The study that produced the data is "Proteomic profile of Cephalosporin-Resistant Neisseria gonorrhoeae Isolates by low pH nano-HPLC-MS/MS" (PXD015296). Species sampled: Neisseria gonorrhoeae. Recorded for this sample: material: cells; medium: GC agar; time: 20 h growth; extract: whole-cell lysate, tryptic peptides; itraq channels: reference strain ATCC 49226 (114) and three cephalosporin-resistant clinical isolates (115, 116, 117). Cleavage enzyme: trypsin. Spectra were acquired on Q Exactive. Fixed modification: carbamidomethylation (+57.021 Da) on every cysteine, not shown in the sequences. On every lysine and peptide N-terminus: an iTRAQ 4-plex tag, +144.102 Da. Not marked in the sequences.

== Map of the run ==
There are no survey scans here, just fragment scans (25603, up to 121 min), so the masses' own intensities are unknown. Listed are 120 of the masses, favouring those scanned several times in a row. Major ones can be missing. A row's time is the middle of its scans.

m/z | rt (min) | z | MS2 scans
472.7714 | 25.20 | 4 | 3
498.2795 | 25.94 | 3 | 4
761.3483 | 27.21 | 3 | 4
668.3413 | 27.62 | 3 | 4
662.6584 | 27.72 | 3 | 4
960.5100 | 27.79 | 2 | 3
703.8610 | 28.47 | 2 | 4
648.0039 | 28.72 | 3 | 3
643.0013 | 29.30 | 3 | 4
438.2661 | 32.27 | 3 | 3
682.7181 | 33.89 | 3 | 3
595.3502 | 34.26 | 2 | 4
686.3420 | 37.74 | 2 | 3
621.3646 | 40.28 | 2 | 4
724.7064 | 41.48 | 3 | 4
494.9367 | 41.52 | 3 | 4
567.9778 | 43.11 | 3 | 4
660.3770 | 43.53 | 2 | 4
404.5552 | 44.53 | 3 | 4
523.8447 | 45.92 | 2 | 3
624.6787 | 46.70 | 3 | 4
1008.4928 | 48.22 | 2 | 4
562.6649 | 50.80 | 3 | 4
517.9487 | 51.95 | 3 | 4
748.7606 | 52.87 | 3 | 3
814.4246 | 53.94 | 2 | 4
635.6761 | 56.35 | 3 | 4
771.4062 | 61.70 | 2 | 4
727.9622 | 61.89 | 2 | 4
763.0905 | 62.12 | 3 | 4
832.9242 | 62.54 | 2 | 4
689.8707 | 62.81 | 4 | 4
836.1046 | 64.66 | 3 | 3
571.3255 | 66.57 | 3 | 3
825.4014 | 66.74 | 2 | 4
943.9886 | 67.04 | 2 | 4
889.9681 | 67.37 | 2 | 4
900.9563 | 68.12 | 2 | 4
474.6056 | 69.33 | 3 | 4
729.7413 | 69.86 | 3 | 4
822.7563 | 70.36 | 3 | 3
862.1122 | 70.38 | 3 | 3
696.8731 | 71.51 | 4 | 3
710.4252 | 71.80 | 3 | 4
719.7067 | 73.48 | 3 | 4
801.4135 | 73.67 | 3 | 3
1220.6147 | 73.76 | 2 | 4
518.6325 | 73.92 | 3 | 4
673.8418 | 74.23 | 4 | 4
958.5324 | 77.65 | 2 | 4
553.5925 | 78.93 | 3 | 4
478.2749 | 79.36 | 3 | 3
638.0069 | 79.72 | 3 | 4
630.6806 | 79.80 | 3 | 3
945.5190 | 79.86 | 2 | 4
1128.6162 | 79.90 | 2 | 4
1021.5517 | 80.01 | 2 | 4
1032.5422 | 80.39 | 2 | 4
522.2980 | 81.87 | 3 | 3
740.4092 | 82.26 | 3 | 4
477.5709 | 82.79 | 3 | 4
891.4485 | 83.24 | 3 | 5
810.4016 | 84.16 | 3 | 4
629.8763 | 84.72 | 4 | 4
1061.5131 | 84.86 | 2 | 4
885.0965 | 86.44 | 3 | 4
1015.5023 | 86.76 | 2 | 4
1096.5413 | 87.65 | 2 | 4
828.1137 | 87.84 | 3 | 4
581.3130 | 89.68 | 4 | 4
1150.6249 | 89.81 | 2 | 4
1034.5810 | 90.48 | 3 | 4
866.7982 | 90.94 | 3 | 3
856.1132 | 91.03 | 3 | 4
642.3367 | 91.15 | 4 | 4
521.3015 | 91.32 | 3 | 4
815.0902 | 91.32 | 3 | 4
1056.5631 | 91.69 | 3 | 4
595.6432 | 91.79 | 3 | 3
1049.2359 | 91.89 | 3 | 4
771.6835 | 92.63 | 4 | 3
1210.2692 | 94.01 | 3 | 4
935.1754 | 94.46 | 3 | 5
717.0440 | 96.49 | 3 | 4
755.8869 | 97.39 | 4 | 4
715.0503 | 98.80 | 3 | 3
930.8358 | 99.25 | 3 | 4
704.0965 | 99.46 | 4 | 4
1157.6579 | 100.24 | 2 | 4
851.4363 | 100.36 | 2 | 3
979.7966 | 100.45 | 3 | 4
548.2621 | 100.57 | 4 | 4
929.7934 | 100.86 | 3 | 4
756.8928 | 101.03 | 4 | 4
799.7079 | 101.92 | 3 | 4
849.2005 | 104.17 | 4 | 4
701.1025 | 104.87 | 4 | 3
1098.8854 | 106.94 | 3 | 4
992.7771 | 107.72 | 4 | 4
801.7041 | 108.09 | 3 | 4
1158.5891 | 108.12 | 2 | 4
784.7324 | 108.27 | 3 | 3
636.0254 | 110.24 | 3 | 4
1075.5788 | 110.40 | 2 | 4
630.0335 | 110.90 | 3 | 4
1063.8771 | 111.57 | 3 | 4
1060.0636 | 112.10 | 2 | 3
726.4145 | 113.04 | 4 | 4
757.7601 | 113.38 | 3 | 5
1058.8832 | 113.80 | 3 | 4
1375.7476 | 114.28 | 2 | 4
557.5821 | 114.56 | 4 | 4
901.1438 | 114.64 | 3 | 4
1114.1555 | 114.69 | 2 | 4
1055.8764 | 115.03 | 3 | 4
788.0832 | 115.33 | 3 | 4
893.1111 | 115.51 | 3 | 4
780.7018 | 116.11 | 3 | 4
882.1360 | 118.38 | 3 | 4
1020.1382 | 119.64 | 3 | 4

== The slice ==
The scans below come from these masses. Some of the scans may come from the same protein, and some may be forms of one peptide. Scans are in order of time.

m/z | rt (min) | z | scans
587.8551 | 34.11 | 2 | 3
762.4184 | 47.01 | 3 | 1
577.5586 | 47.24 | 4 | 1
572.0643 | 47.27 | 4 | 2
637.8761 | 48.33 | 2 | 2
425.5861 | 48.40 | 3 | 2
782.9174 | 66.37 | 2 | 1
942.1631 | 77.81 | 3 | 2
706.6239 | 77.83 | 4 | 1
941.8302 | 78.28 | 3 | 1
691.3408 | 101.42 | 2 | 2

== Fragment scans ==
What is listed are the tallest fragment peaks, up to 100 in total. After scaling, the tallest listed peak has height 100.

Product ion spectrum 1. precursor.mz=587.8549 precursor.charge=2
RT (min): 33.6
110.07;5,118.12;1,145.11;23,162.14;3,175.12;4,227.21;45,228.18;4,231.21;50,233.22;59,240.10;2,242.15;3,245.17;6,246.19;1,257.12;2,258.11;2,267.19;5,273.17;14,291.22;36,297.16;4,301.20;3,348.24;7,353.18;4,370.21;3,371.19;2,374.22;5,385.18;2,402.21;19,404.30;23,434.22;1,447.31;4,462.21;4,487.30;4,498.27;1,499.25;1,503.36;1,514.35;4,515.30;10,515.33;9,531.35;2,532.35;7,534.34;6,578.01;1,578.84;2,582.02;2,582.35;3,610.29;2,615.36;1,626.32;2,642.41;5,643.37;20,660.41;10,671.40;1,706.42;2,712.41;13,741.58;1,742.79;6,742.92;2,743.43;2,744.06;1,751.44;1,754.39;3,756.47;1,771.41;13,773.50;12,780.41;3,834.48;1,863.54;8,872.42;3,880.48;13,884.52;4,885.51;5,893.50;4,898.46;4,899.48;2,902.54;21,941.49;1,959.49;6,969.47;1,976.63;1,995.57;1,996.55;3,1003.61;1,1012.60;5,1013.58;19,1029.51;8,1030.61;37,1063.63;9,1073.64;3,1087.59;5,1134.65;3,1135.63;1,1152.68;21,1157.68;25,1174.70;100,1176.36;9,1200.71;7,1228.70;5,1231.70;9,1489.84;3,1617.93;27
Best candidate: QELQQLK - 0.99
Source protein: Transcription elongation factor GreA (greA, A0A378VVY3)
Fragment annotation:
  291.22 y1
  404.30 y2
  532.35 y3
  660.41 y4
  773.50 y5
  902.54 y6
  273.17 b1
  402.21 b2
  515.30 b3
  771.41 b5
  515.33 y3-NH3
  642.41 y4-H2O
  756.47 y5-NH3
  385.18 b2-NH3
  498.27 b3-NH3
  626.32 b4-NH3
  754.39 b5-NH3
  245.17 a1
  374.22 a2
  487.30 a3
  353.18 internal-ELQ-H2O
  370.21 internal-LQQ
  371.19 internal-ELQ
  499.25 internal-ELQQ
  145.11 whole tag

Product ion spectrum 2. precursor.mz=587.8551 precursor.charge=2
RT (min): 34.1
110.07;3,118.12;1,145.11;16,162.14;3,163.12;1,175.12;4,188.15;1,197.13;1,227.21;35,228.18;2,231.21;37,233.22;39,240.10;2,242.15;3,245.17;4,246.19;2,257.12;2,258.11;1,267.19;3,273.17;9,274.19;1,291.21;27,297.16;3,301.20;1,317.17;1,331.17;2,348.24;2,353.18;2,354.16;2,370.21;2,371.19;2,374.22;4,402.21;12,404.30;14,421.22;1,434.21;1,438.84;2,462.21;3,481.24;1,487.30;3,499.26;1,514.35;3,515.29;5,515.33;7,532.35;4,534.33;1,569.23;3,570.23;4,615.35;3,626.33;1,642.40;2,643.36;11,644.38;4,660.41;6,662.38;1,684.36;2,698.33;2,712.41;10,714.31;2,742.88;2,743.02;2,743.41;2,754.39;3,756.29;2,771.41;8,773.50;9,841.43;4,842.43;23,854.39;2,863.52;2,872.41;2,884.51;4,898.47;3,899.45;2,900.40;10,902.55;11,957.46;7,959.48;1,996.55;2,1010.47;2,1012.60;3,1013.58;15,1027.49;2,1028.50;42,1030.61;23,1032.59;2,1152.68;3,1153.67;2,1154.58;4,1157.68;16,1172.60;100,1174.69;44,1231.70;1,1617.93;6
The same precursor as scan 1. The peaks in common include scan 1's b3, b5, y1, y2, y3, y4, y5 and y6.
Best candidate: QELQQLK - 0.99
Source protein: Transcription elongation factor GreA (greA, A0A378VVY3)
Fragment annotation:
  291.21 y1
  404.30 y2
  532.35 y3
  660.41 y4
  773.50 y5
  902.55 y6
  273.17 b1
  402.21 b2
  515.29 b3
  643.36 b4
  771.41 b5
  274.19 y1-NH3
  514.35 y3-H2O
  515.33 y3-NH3
  626.33 b4-NH3
  754.39 b5-NH3
  245.17 a1
  374.22 a2
  487.30 a3
  615.35 a4
  145.11 whole tag

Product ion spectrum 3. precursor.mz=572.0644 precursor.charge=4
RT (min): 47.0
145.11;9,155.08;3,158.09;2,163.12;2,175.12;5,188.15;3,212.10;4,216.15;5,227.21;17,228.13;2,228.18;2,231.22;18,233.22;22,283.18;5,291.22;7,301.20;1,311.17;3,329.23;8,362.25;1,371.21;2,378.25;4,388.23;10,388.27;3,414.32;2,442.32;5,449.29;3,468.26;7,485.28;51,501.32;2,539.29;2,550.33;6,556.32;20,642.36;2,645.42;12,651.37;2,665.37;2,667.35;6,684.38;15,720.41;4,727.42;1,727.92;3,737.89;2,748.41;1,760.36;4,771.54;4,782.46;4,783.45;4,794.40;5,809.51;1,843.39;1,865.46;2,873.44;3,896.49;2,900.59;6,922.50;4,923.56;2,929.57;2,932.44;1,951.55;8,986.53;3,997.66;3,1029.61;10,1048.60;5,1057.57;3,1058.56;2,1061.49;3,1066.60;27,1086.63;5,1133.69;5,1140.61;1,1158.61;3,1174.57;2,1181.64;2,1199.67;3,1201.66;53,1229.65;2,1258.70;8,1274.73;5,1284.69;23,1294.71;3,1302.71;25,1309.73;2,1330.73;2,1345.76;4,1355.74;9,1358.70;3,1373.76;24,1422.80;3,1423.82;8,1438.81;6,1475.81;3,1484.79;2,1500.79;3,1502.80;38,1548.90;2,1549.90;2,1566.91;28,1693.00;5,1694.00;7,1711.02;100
Best candidate: ALIGKEEGDTAEVQAPGGVR - 0.99
Source protein: Transcription elongation factor GreA (greA, A0A378VVY3)
Fragment annotation:
  175.12 y1
  388.23 y4
  485.28 y5
  556.32 y6
  684.38 y7
  783.45 y8
  216.15 b1
  329.23 b2
  442.32 b3
  771.54 b5
  900.59 b6
  1029.61 b7
  1086.63 b8
  1201.66 b9
  1302.71 b10
  1373.76 b11
  1502.80 b12
  865.46 b14^2+
  158.09 y1-NH3
  371.21 y4-NH3
  468.26 y5-NH3
  539.29 y6-NH3
  667.35 y7-NH3
  1284.69 b10-H2O
  1355.74 b11-H2O
  1484.79 b12-H2O
  188.15 a1
  414.32 a3
  1274.73 a10
  1345.76 a11
  155.08 internal-PG
  212.10 internal-PGG
  228.13 internal-VQ
  311.17 internal-PGGV
  145.11 whole tag

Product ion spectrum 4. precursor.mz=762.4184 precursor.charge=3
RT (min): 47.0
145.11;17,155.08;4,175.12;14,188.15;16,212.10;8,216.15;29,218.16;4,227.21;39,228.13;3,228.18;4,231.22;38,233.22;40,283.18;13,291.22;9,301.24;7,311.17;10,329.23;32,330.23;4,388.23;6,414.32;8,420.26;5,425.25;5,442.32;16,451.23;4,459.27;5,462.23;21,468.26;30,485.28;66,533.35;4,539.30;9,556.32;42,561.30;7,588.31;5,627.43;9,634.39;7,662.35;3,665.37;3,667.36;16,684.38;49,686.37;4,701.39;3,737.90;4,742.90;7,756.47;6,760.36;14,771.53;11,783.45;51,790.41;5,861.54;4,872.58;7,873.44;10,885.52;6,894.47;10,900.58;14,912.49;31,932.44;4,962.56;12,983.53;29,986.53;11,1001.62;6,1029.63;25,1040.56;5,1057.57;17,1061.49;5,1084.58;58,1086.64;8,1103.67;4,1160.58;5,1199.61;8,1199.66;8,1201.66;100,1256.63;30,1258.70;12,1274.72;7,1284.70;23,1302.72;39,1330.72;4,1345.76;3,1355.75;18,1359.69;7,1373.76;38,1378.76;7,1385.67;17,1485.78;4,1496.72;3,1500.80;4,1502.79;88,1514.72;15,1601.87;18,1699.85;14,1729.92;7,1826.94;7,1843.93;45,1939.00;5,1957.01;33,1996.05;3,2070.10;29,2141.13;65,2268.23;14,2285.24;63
Same neutral mass as scan 3, in a different charge state and at about the same time. Shared peaks include scan 3's b11, b12, y1, y4, y5, y6, y7 and y8.
Best candidate: ALIGKEEGDTAEVQAPGGVR - 0.99
Source protein: Transcription elongation factor GreA (greA, A0A378VVY3)
Fragment annotation:
  175.12 y1
  388.23 y4
  485.28 y5
  556.32 y6
  684.38 y7
  783.45 y8
  912.49 y9
  983.53 y10
  1084.58 y11
  1199.61 y12
  1256.63 y13
  1385.67 y14
  1514.72 y15
  1843.93 y17
  1957.01 y18
  2070.10 y19
  216.15 b1
  329.23 b2
  442.32 b3
  771.53 b5
  900.58 b6
  1086.64 b8
  1201.66 b9
  1302.72 b10
  1373.76 b11
  1502.79 b12
  1601.87 b13
  1729.92 b14
  468.26 y5-NH3
  539.30 y6-NH3
  667.36 y7-NH3
  1939.00 y18-H2O
  1284.70 b10-H2O
  1355.75 b11-H2O
  1485.78 b12-NH3
  742.90 b12-H2O^2+
  188.15 a1
  301.24 a2
  414.32 a3
  872.58 a6
  1274.72 a10
  1345.76 a11
  2285.24 prec
  155.08 internal-PG
  212.10 internal-PGG
  228.13 internal-VQ
  311.17 internal-PGGV
  459.27 internal-GKE
  588.31 internal-GKEE
  145.11 whole tag

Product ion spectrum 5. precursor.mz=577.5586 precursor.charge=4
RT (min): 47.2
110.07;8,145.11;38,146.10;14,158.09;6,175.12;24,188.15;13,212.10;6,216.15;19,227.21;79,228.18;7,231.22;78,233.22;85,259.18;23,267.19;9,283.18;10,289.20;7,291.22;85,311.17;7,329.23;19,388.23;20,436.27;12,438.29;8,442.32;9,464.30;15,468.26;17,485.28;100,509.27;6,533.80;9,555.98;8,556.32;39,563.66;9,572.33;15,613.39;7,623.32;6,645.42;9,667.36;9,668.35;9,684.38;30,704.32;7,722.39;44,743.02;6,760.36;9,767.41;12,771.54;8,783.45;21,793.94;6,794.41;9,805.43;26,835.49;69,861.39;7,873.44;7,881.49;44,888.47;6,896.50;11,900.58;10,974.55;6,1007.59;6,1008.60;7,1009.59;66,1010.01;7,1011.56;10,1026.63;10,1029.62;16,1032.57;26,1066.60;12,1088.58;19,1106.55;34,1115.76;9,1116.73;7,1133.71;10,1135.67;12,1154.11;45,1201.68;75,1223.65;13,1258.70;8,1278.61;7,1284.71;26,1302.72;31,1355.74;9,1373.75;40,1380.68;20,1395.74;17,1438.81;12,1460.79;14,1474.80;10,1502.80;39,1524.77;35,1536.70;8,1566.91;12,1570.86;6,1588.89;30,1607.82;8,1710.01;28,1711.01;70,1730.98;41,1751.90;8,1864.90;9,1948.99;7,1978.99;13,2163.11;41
Against scan 4, this peptide measures about 21.97 Da heavier. Shared peaks include scan 4's b10, b11, y1, y4, y5, y6, y7 and y8. Shifted by that mass: that scan's b12 to 1524.77, b14 to 1751.90, y11 to 1106.55, y13 to 1278.61, y15 to 1536.70.
Best candidate: ALIGKEEGDTAEVQAPGGVR plus a sodium ion in place of a proton (+21.982 Da), site not determined - 0.90
Source protein: Transcription elongation factor GreA (greA, A0A378VVY3)
Fragment annotation:
  175.12 y1
  388.23 y4
  485.28 y5
  556.32 y6
  684.38 y7
  783.45 y8
  1106.55 y11
  1278.61 y13
  704.32 y14^2+
  1536.70 y15
  1978.99 y18
  216.15 b1
  329.23 b2
  442.32 b3
  771.54 b5
  900.58 b6
  1029.62 b7
  1201.68 b9
  1302.72 b10
  1373.75 b11
  1524.77 b12
  1751.90 b14
  158.09 y1-NH3
  468.26 y5-NH3
  667.36 y7-NH3
  1284.71 b10-H2O
  1355.74 b11-H2O
  188.15 a1
  1154.11 prec^2+
  212.10 internal-PGG
  311.17 internal-PGGV
  145.11 whole tag

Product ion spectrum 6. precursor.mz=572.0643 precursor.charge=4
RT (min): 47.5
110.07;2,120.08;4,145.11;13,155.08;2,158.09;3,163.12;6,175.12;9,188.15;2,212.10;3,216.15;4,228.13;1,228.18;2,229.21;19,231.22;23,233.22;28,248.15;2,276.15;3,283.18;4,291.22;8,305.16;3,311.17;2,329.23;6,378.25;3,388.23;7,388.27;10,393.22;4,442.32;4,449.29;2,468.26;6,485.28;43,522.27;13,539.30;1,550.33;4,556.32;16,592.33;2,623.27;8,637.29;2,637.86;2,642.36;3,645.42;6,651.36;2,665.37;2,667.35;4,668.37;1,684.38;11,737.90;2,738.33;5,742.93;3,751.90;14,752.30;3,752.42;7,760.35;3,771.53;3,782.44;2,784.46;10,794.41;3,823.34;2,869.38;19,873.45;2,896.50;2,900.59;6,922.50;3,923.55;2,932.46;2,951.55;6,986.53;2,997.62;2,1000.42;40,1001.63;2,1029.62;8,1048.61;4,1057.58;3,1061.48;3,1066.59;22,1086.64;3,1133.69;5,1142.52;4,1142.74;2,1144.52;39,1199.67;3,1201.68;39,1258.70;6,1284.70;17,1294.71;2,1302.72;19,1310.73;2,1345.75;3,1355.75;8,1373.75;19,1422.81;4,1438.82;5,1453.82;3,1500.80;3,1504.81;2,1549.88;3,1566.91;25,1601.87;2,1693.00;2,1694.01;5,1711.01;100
The same precursor as scan 3. Recurring here: that scan's b9, b10, b11, y1, y4, y5, y6 and y7.
Best candidate: ALIGKEEGDTAEVQAPGGVR - 0.99
Source protein: Transcription elongation factor GreA (greA, A0A378VVY3)
Fragment annotation:
  175.12 y1
  388.23 y4
  485.28 y5
  556.32 y6
  684.38 y7
  216.15 b1
  329.23 b2
  442.32 b3
  771.53 b5
  900.59 b6
  1029.62 b7
  1086.64 b8
  1201.68 b9
  1302.72 b10
  1373.75 b11
  751.90 b12^2+
  1601.87 b13
  158.09 y1-NH3
  468.26 y5-NH3
  539.30 y6-NH3
  667.35 y7-NH3
  592.33 b9-H2O^2+
  1284.70 b10-H2O
  1355.75 b11-H2O
  188.15 a1
  1001.63 a7
  1345.75 a11
  212.10 internal-PGG
  311.17 internal-PGGV
  145.11 whole tag
Likely interfering peptide: MMTDEAFR (2+, m/z 572.77): y3 393.22, y4 522.27, b4 623.27, y5 637.29, b6 823.34, y7 869.38

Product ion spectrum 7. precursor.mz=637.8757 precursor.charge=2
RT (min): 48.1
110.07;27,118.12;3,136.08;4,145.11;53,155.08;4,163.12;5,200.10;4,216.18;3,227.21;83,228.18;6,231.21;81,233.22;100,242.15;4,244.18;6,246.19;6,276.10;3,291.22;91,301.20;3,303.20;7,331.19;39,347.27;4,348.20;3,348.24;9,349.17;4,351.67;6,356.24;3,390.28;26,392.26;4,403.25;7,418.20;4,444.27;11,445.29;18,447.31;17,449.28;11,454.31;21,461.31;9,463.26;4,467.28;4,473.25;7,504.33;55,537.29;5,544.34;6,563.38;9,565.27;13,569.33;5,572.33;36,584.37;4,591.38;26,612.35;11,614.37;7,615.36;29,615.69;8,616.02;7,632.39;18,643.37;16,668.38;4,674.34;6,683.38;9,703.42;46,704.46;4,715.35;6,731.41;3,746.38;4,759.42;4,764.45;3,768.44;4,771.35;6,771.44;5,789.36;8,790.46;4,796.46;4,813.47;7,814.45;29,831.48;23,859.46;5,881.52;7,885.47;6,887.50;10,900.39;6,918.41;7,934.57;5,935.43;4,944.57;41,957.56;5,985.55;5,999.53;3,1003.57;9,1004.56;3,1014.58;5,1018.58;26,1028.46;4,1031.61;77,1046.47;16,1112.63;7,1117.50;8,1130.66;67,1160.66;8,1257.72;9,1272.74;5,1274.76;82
Best candidate: WLQAQGGVK - 0.99
Source protein: Phosphoserine aminotransferase (serC, Q5F7A0)
Fragment annotation:
  291.22 y1
  390.28 y2
  447.31 y3
  504.33 y4
  632.39 y5
  703.42 y6
  831.48 y7
  944.57 y8
  331.19 b1
  444.27 b2
  572.33 b3
  643.37 b4
  885.47 b7
  615.36 y5-NH3
  814.45 y7-NH3
  303.20 a1
  145.11 whole tag
Likely interfering peptide: VPLHIVNAENSQAVK (3+, m/z 636.37): b3 454.31, b4 591.38, b5 704.46, y6 790.46

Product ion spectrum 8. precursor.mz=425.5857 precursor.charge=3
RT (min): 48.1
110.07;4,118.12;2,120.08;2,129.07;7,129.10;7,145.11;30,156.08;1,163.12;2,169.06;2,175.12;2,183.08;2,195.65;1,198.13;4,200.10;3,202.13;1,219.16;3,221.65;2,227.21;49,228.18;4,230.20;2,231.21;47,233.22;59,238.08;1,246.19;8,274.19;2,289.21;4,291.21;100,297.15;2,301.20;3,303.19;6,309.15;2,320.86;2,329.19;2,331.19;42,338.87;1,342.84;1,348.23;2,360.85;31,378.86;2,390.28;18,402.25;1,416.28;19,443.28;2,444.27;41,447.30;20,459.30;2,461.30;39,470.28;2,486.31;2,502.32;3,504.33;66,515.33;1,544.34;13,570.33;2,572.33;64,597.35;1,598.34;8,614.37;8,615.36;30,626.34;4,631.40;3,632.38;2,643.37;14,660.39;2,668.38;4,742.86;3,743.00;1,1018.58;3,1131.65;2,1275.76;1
The same neutral mass as scan 7, at another charge and at about the same time. The peaks in common include scan 7's b2, b3, b4, y1, y2, y3, y4 and y5.
Best candidate: WLQAQGGVK - 0.99
Source protein: Phosphoserine aminotransferase (serC, Q5F7A0)
Fragment annotation:
  291.21 y1
  390.28 y2
  195.65 y2^2+
  447.30 y3
  504.33 y4
  632.38 y5
  331.19 b1
  444.27 b2
  572.33 b3
  643.37 b4
  274.19 y1-NH3
  486.31 y4-H2O
  615.36 y5-NH3
  626.34 b4-NH3
  303.19 a1
  416.28 a2
  544.34 a3
  200.10 internal-QA
  145.11 whole tag

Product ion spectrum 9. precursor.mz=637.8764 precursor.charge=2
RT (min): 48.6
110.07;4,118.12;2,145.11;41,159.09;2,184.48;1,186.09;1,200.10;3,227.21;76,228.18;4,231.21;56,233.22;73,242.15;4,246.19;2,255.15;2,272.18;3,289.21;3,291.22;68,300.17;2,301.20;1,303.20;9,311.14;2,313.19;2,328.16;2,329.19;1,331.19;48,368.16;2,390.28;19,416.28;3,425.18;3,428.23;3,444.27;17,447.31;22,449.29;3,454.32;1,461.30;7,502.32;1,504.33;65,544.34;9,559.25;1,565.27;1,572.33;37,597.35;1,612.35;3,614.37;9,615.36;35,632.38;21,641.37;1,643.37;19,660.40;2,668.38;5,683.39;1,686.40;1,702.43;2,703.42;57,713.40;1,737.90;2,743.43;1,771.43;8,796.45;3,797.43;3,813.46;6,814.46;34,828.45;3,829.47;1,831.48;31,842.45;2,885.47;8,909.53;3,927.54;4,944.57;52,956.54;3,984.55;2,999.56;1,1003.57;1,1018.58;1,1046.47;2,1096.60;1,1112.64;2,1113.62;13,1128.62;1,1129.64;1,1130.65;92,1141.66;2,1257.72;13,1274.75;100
Same precursor as scan 7. The peaks in common include scan 7's y1, y2, y3, y4, y5, y6, y7 and y8.
Best candidate: WLQAQGGVK - 0.99
Source protein: Phosphoserine aminotransferase (serC, Q5F7A0)
Fragment annotation:
  291.22 y1
  390.28 y2
  447.31 y3
  504.33 y4
  632.38 y5
  703.42 y6
  831.48 y7
  944.57 y8
  331.19 b1
  444.27 b2
  572.33 b3
  643.37 b4
  771.43 b5
  828.45 b6
  885.47 b7
  984.55 b8
  615.36 y5-NH3
  686.40 y6-NH3
  814.46 y7-NH3
  927.54 y8-NH3
  303.20 a1
  416.28 a2
  544.34 a3
  743.43 a5
  956.54 a8
  1274.75 prec
  186.09 internal-QG
  200.10 internal-QA
  242.15 internal-LQ
  313.19 internal-LQA
  328.16 internal-QAQ
  159.09 imm. W
  145.11 whole tag

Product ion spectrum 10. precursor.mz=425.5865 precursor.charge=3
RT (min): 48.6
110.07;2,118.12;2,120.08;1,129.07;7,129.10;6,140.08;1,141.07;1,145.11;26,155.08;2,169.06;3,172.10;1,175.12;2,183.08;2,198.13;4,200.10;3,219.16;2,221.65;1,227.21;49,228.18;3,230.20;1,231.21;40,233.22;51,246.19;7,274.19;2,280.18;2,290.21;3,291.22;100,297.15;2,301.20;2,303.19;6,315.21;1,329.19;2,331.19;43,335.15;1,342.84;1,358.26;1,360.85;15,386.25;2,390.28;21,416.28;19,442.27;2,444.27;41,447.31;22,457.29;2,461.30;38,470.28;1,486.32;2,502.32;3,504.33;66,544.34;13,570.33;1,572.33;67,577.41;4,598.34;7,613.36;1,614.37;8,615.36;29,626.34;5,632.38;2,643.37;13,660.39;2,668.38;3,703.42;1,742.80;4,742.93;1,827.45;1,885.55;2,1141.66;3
The same neutral mass as scan 9, at another charge and at about the same time. Shared peaks include scan 9's b3, b4, y1, y2, y3, y4, y5 and y6.
Best candidate: WLQAQGGVK - 0.99
Source protein: Phosphoserine aminotransferase (serC, Q5F7A0)
Fragment annotation:
  291.22 y1
  390.28 y2
  447.31 y3
  504.33 y4
  632.38 y5
  703.42 y6
  331.19 b1
  444.27 b2
  572.33 b3
  643.37 b4
  274.19 y1-NH3
  486.32 y4-H2O
  615.36 y5-NH3
  626.34 b4-NH3
  303.19 a1
  416.28 a2
  544.34 a3
  200.10 internal-QA
  145.11 whole tag

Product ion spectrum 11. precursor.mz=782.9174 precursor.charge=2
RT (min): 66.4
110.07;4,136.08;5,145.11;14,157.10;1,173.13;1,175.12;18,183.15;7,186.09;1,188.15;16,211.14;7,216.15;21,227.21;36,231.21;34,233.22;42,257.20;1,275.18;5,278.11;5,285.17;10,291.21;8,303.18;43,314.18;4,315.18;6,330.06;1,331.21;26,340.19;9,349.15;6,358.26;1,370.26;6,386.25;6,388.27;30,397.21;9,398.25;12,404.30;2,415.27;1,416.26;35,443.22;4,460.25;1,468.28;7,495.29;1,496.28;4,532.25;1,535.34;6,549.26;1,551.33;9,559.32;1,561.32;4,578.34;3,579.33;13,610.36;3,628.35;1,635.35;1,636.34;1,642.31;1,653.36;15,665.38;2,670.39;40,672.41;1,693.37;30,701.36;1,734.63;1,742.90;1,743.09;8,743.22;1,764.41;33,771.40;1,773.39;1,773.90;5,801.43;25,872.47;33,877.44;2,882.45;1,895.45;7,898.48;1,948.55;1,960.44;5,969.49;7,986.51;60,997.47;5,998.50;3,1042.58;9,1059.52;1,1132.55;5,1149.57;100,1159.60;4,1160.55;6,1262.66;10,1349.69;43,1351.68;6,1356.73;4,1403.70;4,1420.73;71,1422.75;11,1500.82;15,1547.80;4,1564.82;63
Best candidate: ASIYNAMPLEGVR - 0.99
Source protein: Phosphoserine aminotransferase (serC, Q5F7A0)
Fragment annotation:
  175.12 y1
  331.21 y3
  460.25 y4
  670.39 y6
  801.43 y7
  872.47 y8
  986.51 y9
  1149.57 y10
  1262.66 y11
  1349.69 y12
  216.15 b1
  303.18 b2
  416.26 b3
  579.33 b4
  693.37 b5
  764.41 b6
  895.45 b7
  314.18 y3-NH3
  443.22 y4-NH3
  653.36 y6-NH3
  969.49 y9-NH3
  1132.55 y10-NH3
  285.17 b2-H2O
  398.25 b3-H2O
  561.32 b4-H2O
  877.44 b7-H2O
  188.15 a1
  275.18 a2
  388.27 a3
  551.33 a4
  665.38 a5
  1564.82 prec
  157.10 internal-GV
  183.15 internal-PL-CO
  186.09 internal-NA
  211.14 internal-PL
  278.11 internal-YN
  340.19 internal-PLE
  349.15 internal-YNA
  397.21 internal-PLEG
  496.28 internal-PLEGV
  136.08 imm. Y
  145.11 whole tag

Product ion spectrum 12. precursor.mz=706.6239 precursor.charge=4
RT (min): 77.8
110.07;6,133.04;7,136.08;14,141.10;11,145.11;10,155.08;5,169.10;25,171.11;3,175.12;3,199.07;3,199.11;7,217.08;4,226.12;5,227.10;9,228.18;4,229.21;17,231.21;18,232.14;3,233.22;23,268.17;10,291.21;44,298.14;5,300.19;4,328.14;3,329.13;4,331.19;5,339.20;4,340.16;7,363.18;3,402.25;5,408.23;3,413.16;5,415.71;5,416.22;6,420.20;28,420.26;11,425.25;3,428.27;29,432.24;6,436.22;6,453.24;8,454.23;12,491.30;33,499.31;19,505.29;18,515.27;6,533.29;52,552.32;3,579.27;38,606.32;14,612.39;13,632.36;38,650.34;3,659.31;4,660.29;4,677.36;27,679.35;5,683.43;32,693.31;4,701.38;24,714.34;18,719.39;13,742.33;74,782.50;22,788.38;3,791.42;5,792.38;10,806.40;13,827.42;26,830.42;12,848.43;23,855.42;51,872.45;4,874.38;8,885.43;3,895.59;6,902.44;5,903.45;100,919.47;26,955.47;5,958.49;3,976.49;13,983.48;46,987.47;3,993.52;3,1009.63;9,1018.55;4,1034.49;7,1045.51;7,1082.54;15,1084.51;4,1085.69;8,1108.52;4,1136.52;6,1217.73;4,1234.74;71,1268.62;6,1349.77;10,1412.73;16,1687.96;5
Best candidate: SMGIVSEAGCPAVADPGANLVALAHK - 0.99
Source protein: Tetrapyrrole methylase (E8M63_03585, A0AAX2TRC0)
Fragment annotation:
  291.21 y1
  428.27 y2
  499.31 y3
  612.39 y4
  683.43 y5
  782.50 y6
  895.59 y7
  1009.63 y8
  1234.74 y11
  1349.77 y12
  1687.96 y16
  232.14 b1
  363.18 b2
  420.20 b3
  533.29 b4
  632.36 b5
  719.39 b6
  848.43 b7
  919.47 b8
  976.49 b9
  1136.52 b10
  515.27 b4-H2O
  701.38 b6-H2O
  830.42 b7-H2O
  505.29 a4
  1108.52 a10
  226.12 internal-PGA
  268.17 internal-PAV
  300.19 internal-IVS
  329.13 internal-CPA
  339.20 internal-PAVA
  340.16 internal-PGAN
  453.24 internal-PGANL
  454.23 internal-PAVAD
  552.32 internal-PGANLV
  110.07 imm. H
  133.04 imm. C(cam)
  145.11 whole tag
Likely interfering peptide: WTM[+15.9949]YIQVMPEADAEK (3+, m/z 706.02): y2 420.26, b2 432.24, y3 491.30, b3 579.27, y4 606.32, y5 677.36, b4 742.33, y6 806.40, b5 855.42, y7 903.45, b6 983.48, y8 1034.49, b7 1082.54

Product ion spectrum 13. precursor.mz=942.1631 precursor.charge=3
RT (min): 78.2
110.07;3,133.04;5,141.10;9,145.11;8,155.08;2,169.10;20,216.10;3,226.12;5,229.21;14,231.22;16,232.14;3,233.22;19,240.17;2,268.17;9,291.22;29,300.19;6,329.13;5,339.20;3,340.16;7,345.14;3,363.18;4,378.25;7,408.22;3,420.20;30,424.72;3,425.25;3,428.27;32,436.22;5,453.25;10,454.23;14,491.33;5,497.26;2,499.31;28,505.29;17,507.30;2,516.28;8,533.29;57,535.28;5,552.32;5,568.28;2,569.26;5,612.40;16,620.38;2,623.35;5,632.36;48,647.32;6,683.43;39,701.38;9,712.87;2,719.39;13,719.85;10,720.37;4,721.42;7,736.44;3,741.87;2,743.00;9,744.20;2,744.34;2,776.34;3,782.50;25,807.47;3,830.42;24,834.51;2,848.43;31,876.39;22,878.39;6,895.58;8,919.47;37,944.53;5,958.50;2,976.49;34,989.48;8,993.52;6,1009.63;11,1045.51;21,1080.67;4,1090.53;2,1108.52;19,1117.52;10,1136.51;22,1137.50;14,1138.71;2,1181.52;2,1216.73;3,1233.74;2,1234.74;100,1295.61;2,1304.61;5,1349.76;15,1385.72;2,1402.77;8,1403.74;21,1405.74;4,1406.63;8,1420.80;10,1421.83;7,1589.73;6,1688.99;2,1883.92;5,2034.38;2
Best candidate: SMGIVSEAGCPAVADPGANLVALAHK isolated at M+1 - 0.99
Source protein: Tetrapyrrole methylase (E8M63_03585, A0AAX2TRC0)
Fragment annotation:
  291.22 y1
  428.27 y2
  499.31 y3
  612.40 y4
  683.43 y5
  782.50 y6
  895.58 y7
  1009.63 y8
  1080.67 y9
  1234.74 y11
  1349.76 y12
  1420.80 y13
  232.14 b1
  363.18 b2
  420.20 b3
  533.29 b4
  632.36 b5
  719.39 b6
  848.43 b7
  919.47 b8
  976.49 b9
  1136.51 b10
  1304.61 b12
  701.38 b6-H2O
  830.42 b7-H2O
  505.29 a4
  1108.52 a10
  141.10 internal-PA-CO
  155.08 internal-PG
  169.10 internal-PA
  226.12 internal-PGA
  268.17 internal-PAV
  300.19 internal-IVS
  329.13 internal-CPA
  339.20 internal-PAVA
  340.16 internal-PGAN
  345.14 internal-SEAG
  453.25 internal-PGANL
  454.23 internal-PAVAD
  552.32 internal-PGANLV
  110.07 imm. H
  133.04 imm. C(cam)
  145.11 whole tag

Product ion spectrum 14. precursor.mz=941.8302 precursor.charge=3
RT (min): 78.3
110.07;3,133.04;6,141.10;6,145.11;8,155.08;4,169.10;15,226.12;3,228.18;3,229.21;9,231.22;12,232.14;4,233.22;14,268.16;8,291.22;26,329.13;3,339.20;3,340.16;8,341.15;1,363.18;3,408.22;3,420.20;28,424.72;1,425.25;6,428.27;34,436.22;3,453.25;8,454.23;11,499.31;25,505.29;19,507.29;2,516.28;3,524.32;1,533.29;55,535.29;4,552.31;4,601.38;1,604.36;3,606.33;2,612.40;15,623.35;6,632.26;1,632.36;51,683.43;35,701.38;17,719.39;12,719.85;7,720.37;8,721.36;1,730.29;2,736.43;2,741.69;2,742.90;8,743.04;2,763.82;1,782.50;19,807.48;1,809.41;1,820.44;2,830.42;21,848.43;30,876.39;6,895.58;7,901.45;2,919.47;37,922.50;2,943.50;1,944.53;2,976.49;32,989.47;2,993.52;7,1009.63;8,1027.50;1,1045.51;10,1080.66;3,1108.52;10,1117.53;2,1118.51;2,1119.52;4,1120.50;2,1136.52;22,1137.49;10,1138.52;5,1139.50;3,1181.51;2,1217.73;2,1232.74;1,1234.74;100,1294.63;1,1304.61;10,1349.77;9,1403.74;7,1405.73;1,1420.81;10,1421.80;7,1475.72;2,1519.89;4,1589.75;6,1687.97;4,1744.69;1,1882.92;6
Same neutral mass as scan 12, at another charge and at about the same time. Recurring here: that scan's y4, y5, y6, y7, y8, y11, y12 and y16.
Best candidate: SMGIVSEAGCPAVADPGANLVALAHK - 0.99
Source protein: Tetrapyrrole methylase (E8M63_03585, A0AAX2TRC0)
Fragment annotation:
  291.22 y1
  428.27 y2
  499.31 y3
  612.40 y4
  683.43 y5
  782.50 y6
  895.58 y7
  1009.63 y8
  1080.66 y9
  1234.74 y11
  1349.77 y12
  1420.81 y13
  1687.97 y16
  232.14 b1
  363.18 b2
  420.20 b3
  533.29 b4
  632.36 b5
  719.39 b6
  848.43 b7
  919.47 b8
  976.49 b9
  1136.52 b10
  1304.61 b12
  1589.75 b15
  701.38 b6-H2O
  830.42 b7-H2O
  901.45 b8-H2O
  1118.51 b10-H2O
  505.29 a4
  604.36 a5
  820.44 a7
  1108.52 a10
  141.10 internal-PA-CO
  155.08 internal-PG
  169.10 internal-PA
  226.12 internal-PGA
  268.16 internal-PAV
  329.13 internal-CPA
  339.20 internal-PAVA
  340.16 internal-PGAN
  341.15 internal-ADPG
  453.25 internal-PGANL
  454.23 internal-PAVAD
  552.31 internal-PGANLV
  110.07 imm. H
  133.04 imm. C(cam)
  145.11 whole tag

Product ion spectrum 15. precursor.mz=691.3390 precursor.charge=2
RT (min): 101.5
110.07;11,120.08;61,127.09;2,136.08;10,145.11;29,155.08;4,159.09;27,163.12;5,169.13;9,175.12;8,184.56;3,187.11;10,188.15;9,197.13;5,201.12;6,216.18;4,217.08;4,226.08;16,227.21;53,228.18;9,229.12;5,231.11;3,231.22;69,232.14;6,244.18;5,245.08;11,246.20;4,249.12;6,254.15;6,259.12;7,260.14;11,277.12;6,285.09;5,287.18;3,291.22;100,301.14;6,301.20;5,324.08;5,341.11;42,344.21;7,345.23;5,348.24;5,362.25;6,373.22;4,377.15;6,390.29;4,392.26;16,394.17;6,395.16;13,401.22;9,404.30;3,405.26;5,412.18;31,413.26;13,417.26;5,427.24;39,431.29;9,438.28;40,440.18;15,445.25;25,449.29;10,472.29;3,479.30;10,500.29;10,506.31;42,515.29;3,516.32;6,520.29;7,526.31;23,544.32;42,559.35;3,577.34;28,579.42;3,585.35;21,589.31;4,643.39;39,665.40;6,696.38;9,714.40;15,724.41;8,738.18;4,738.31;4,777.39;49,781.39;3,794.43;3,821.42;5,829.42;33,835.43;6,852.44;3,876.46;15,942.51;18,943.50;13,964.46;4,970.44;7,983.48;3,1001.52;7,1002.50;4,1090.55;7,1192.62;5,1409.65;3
Best candidate: unassigned

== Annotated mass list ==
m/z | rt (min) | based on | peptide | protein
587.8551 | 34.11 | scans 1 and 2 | QELQQLK | greA
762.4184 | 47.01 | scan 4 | ALIGKEEGDTAEVQAPGGVR | greA
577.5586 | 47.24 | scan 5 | ALIGKEEGDTAEVQAPGGVR with a sodium ion in place of a proton (+21.982 Da) (unlocalised) | greA
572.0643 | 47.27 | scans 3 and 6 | ALIGKEEGDTAEVQAPGGVR | greA
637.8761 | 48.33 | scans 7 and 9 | WLQAQGGVK | serC
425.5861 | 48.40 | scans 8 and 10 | WLQAQGGVK | serC
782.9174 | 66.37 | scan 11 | ASIYNAMPLEGVR | serC
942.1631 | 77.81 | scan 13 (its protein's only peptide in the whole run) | SMGIVSEAGCPAVADPGANLVALAHK isolated at M+1 | Tetrapyrrole methylase (A0AAX2TRC0) (rests on one peptide)
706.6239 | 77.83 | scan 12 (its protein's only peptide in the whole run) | SMGIVSEAGCPAVADPGANLVALAHK | Tetrapyrrole methylase (A0AAX2TRC0) (rests on one peptide)
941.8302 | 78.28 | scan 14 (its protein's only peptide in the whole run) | SMGIVSEAGCPAVADPGANLVALAHK | Tetrapyrrole methylase (A0AAX2TRC0) (rests on one peptide)
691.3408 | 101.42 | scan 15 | not assigned | -

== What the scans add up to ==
- Scans 1, 2, 3, 4, 5 and 6: 2 peptides of Transcription elongation factor GreA (greA, A0A378VVY3). These scans cover residues 21-27 and 134-153 of its 163 residues.
- Scans 7, 8, 9, 10 and 11: 2 peptides of Phosphoserine aminotransferase (serC, Q5F7A0). These scans cover residues 260-268 and 342-354 of its 368 residues.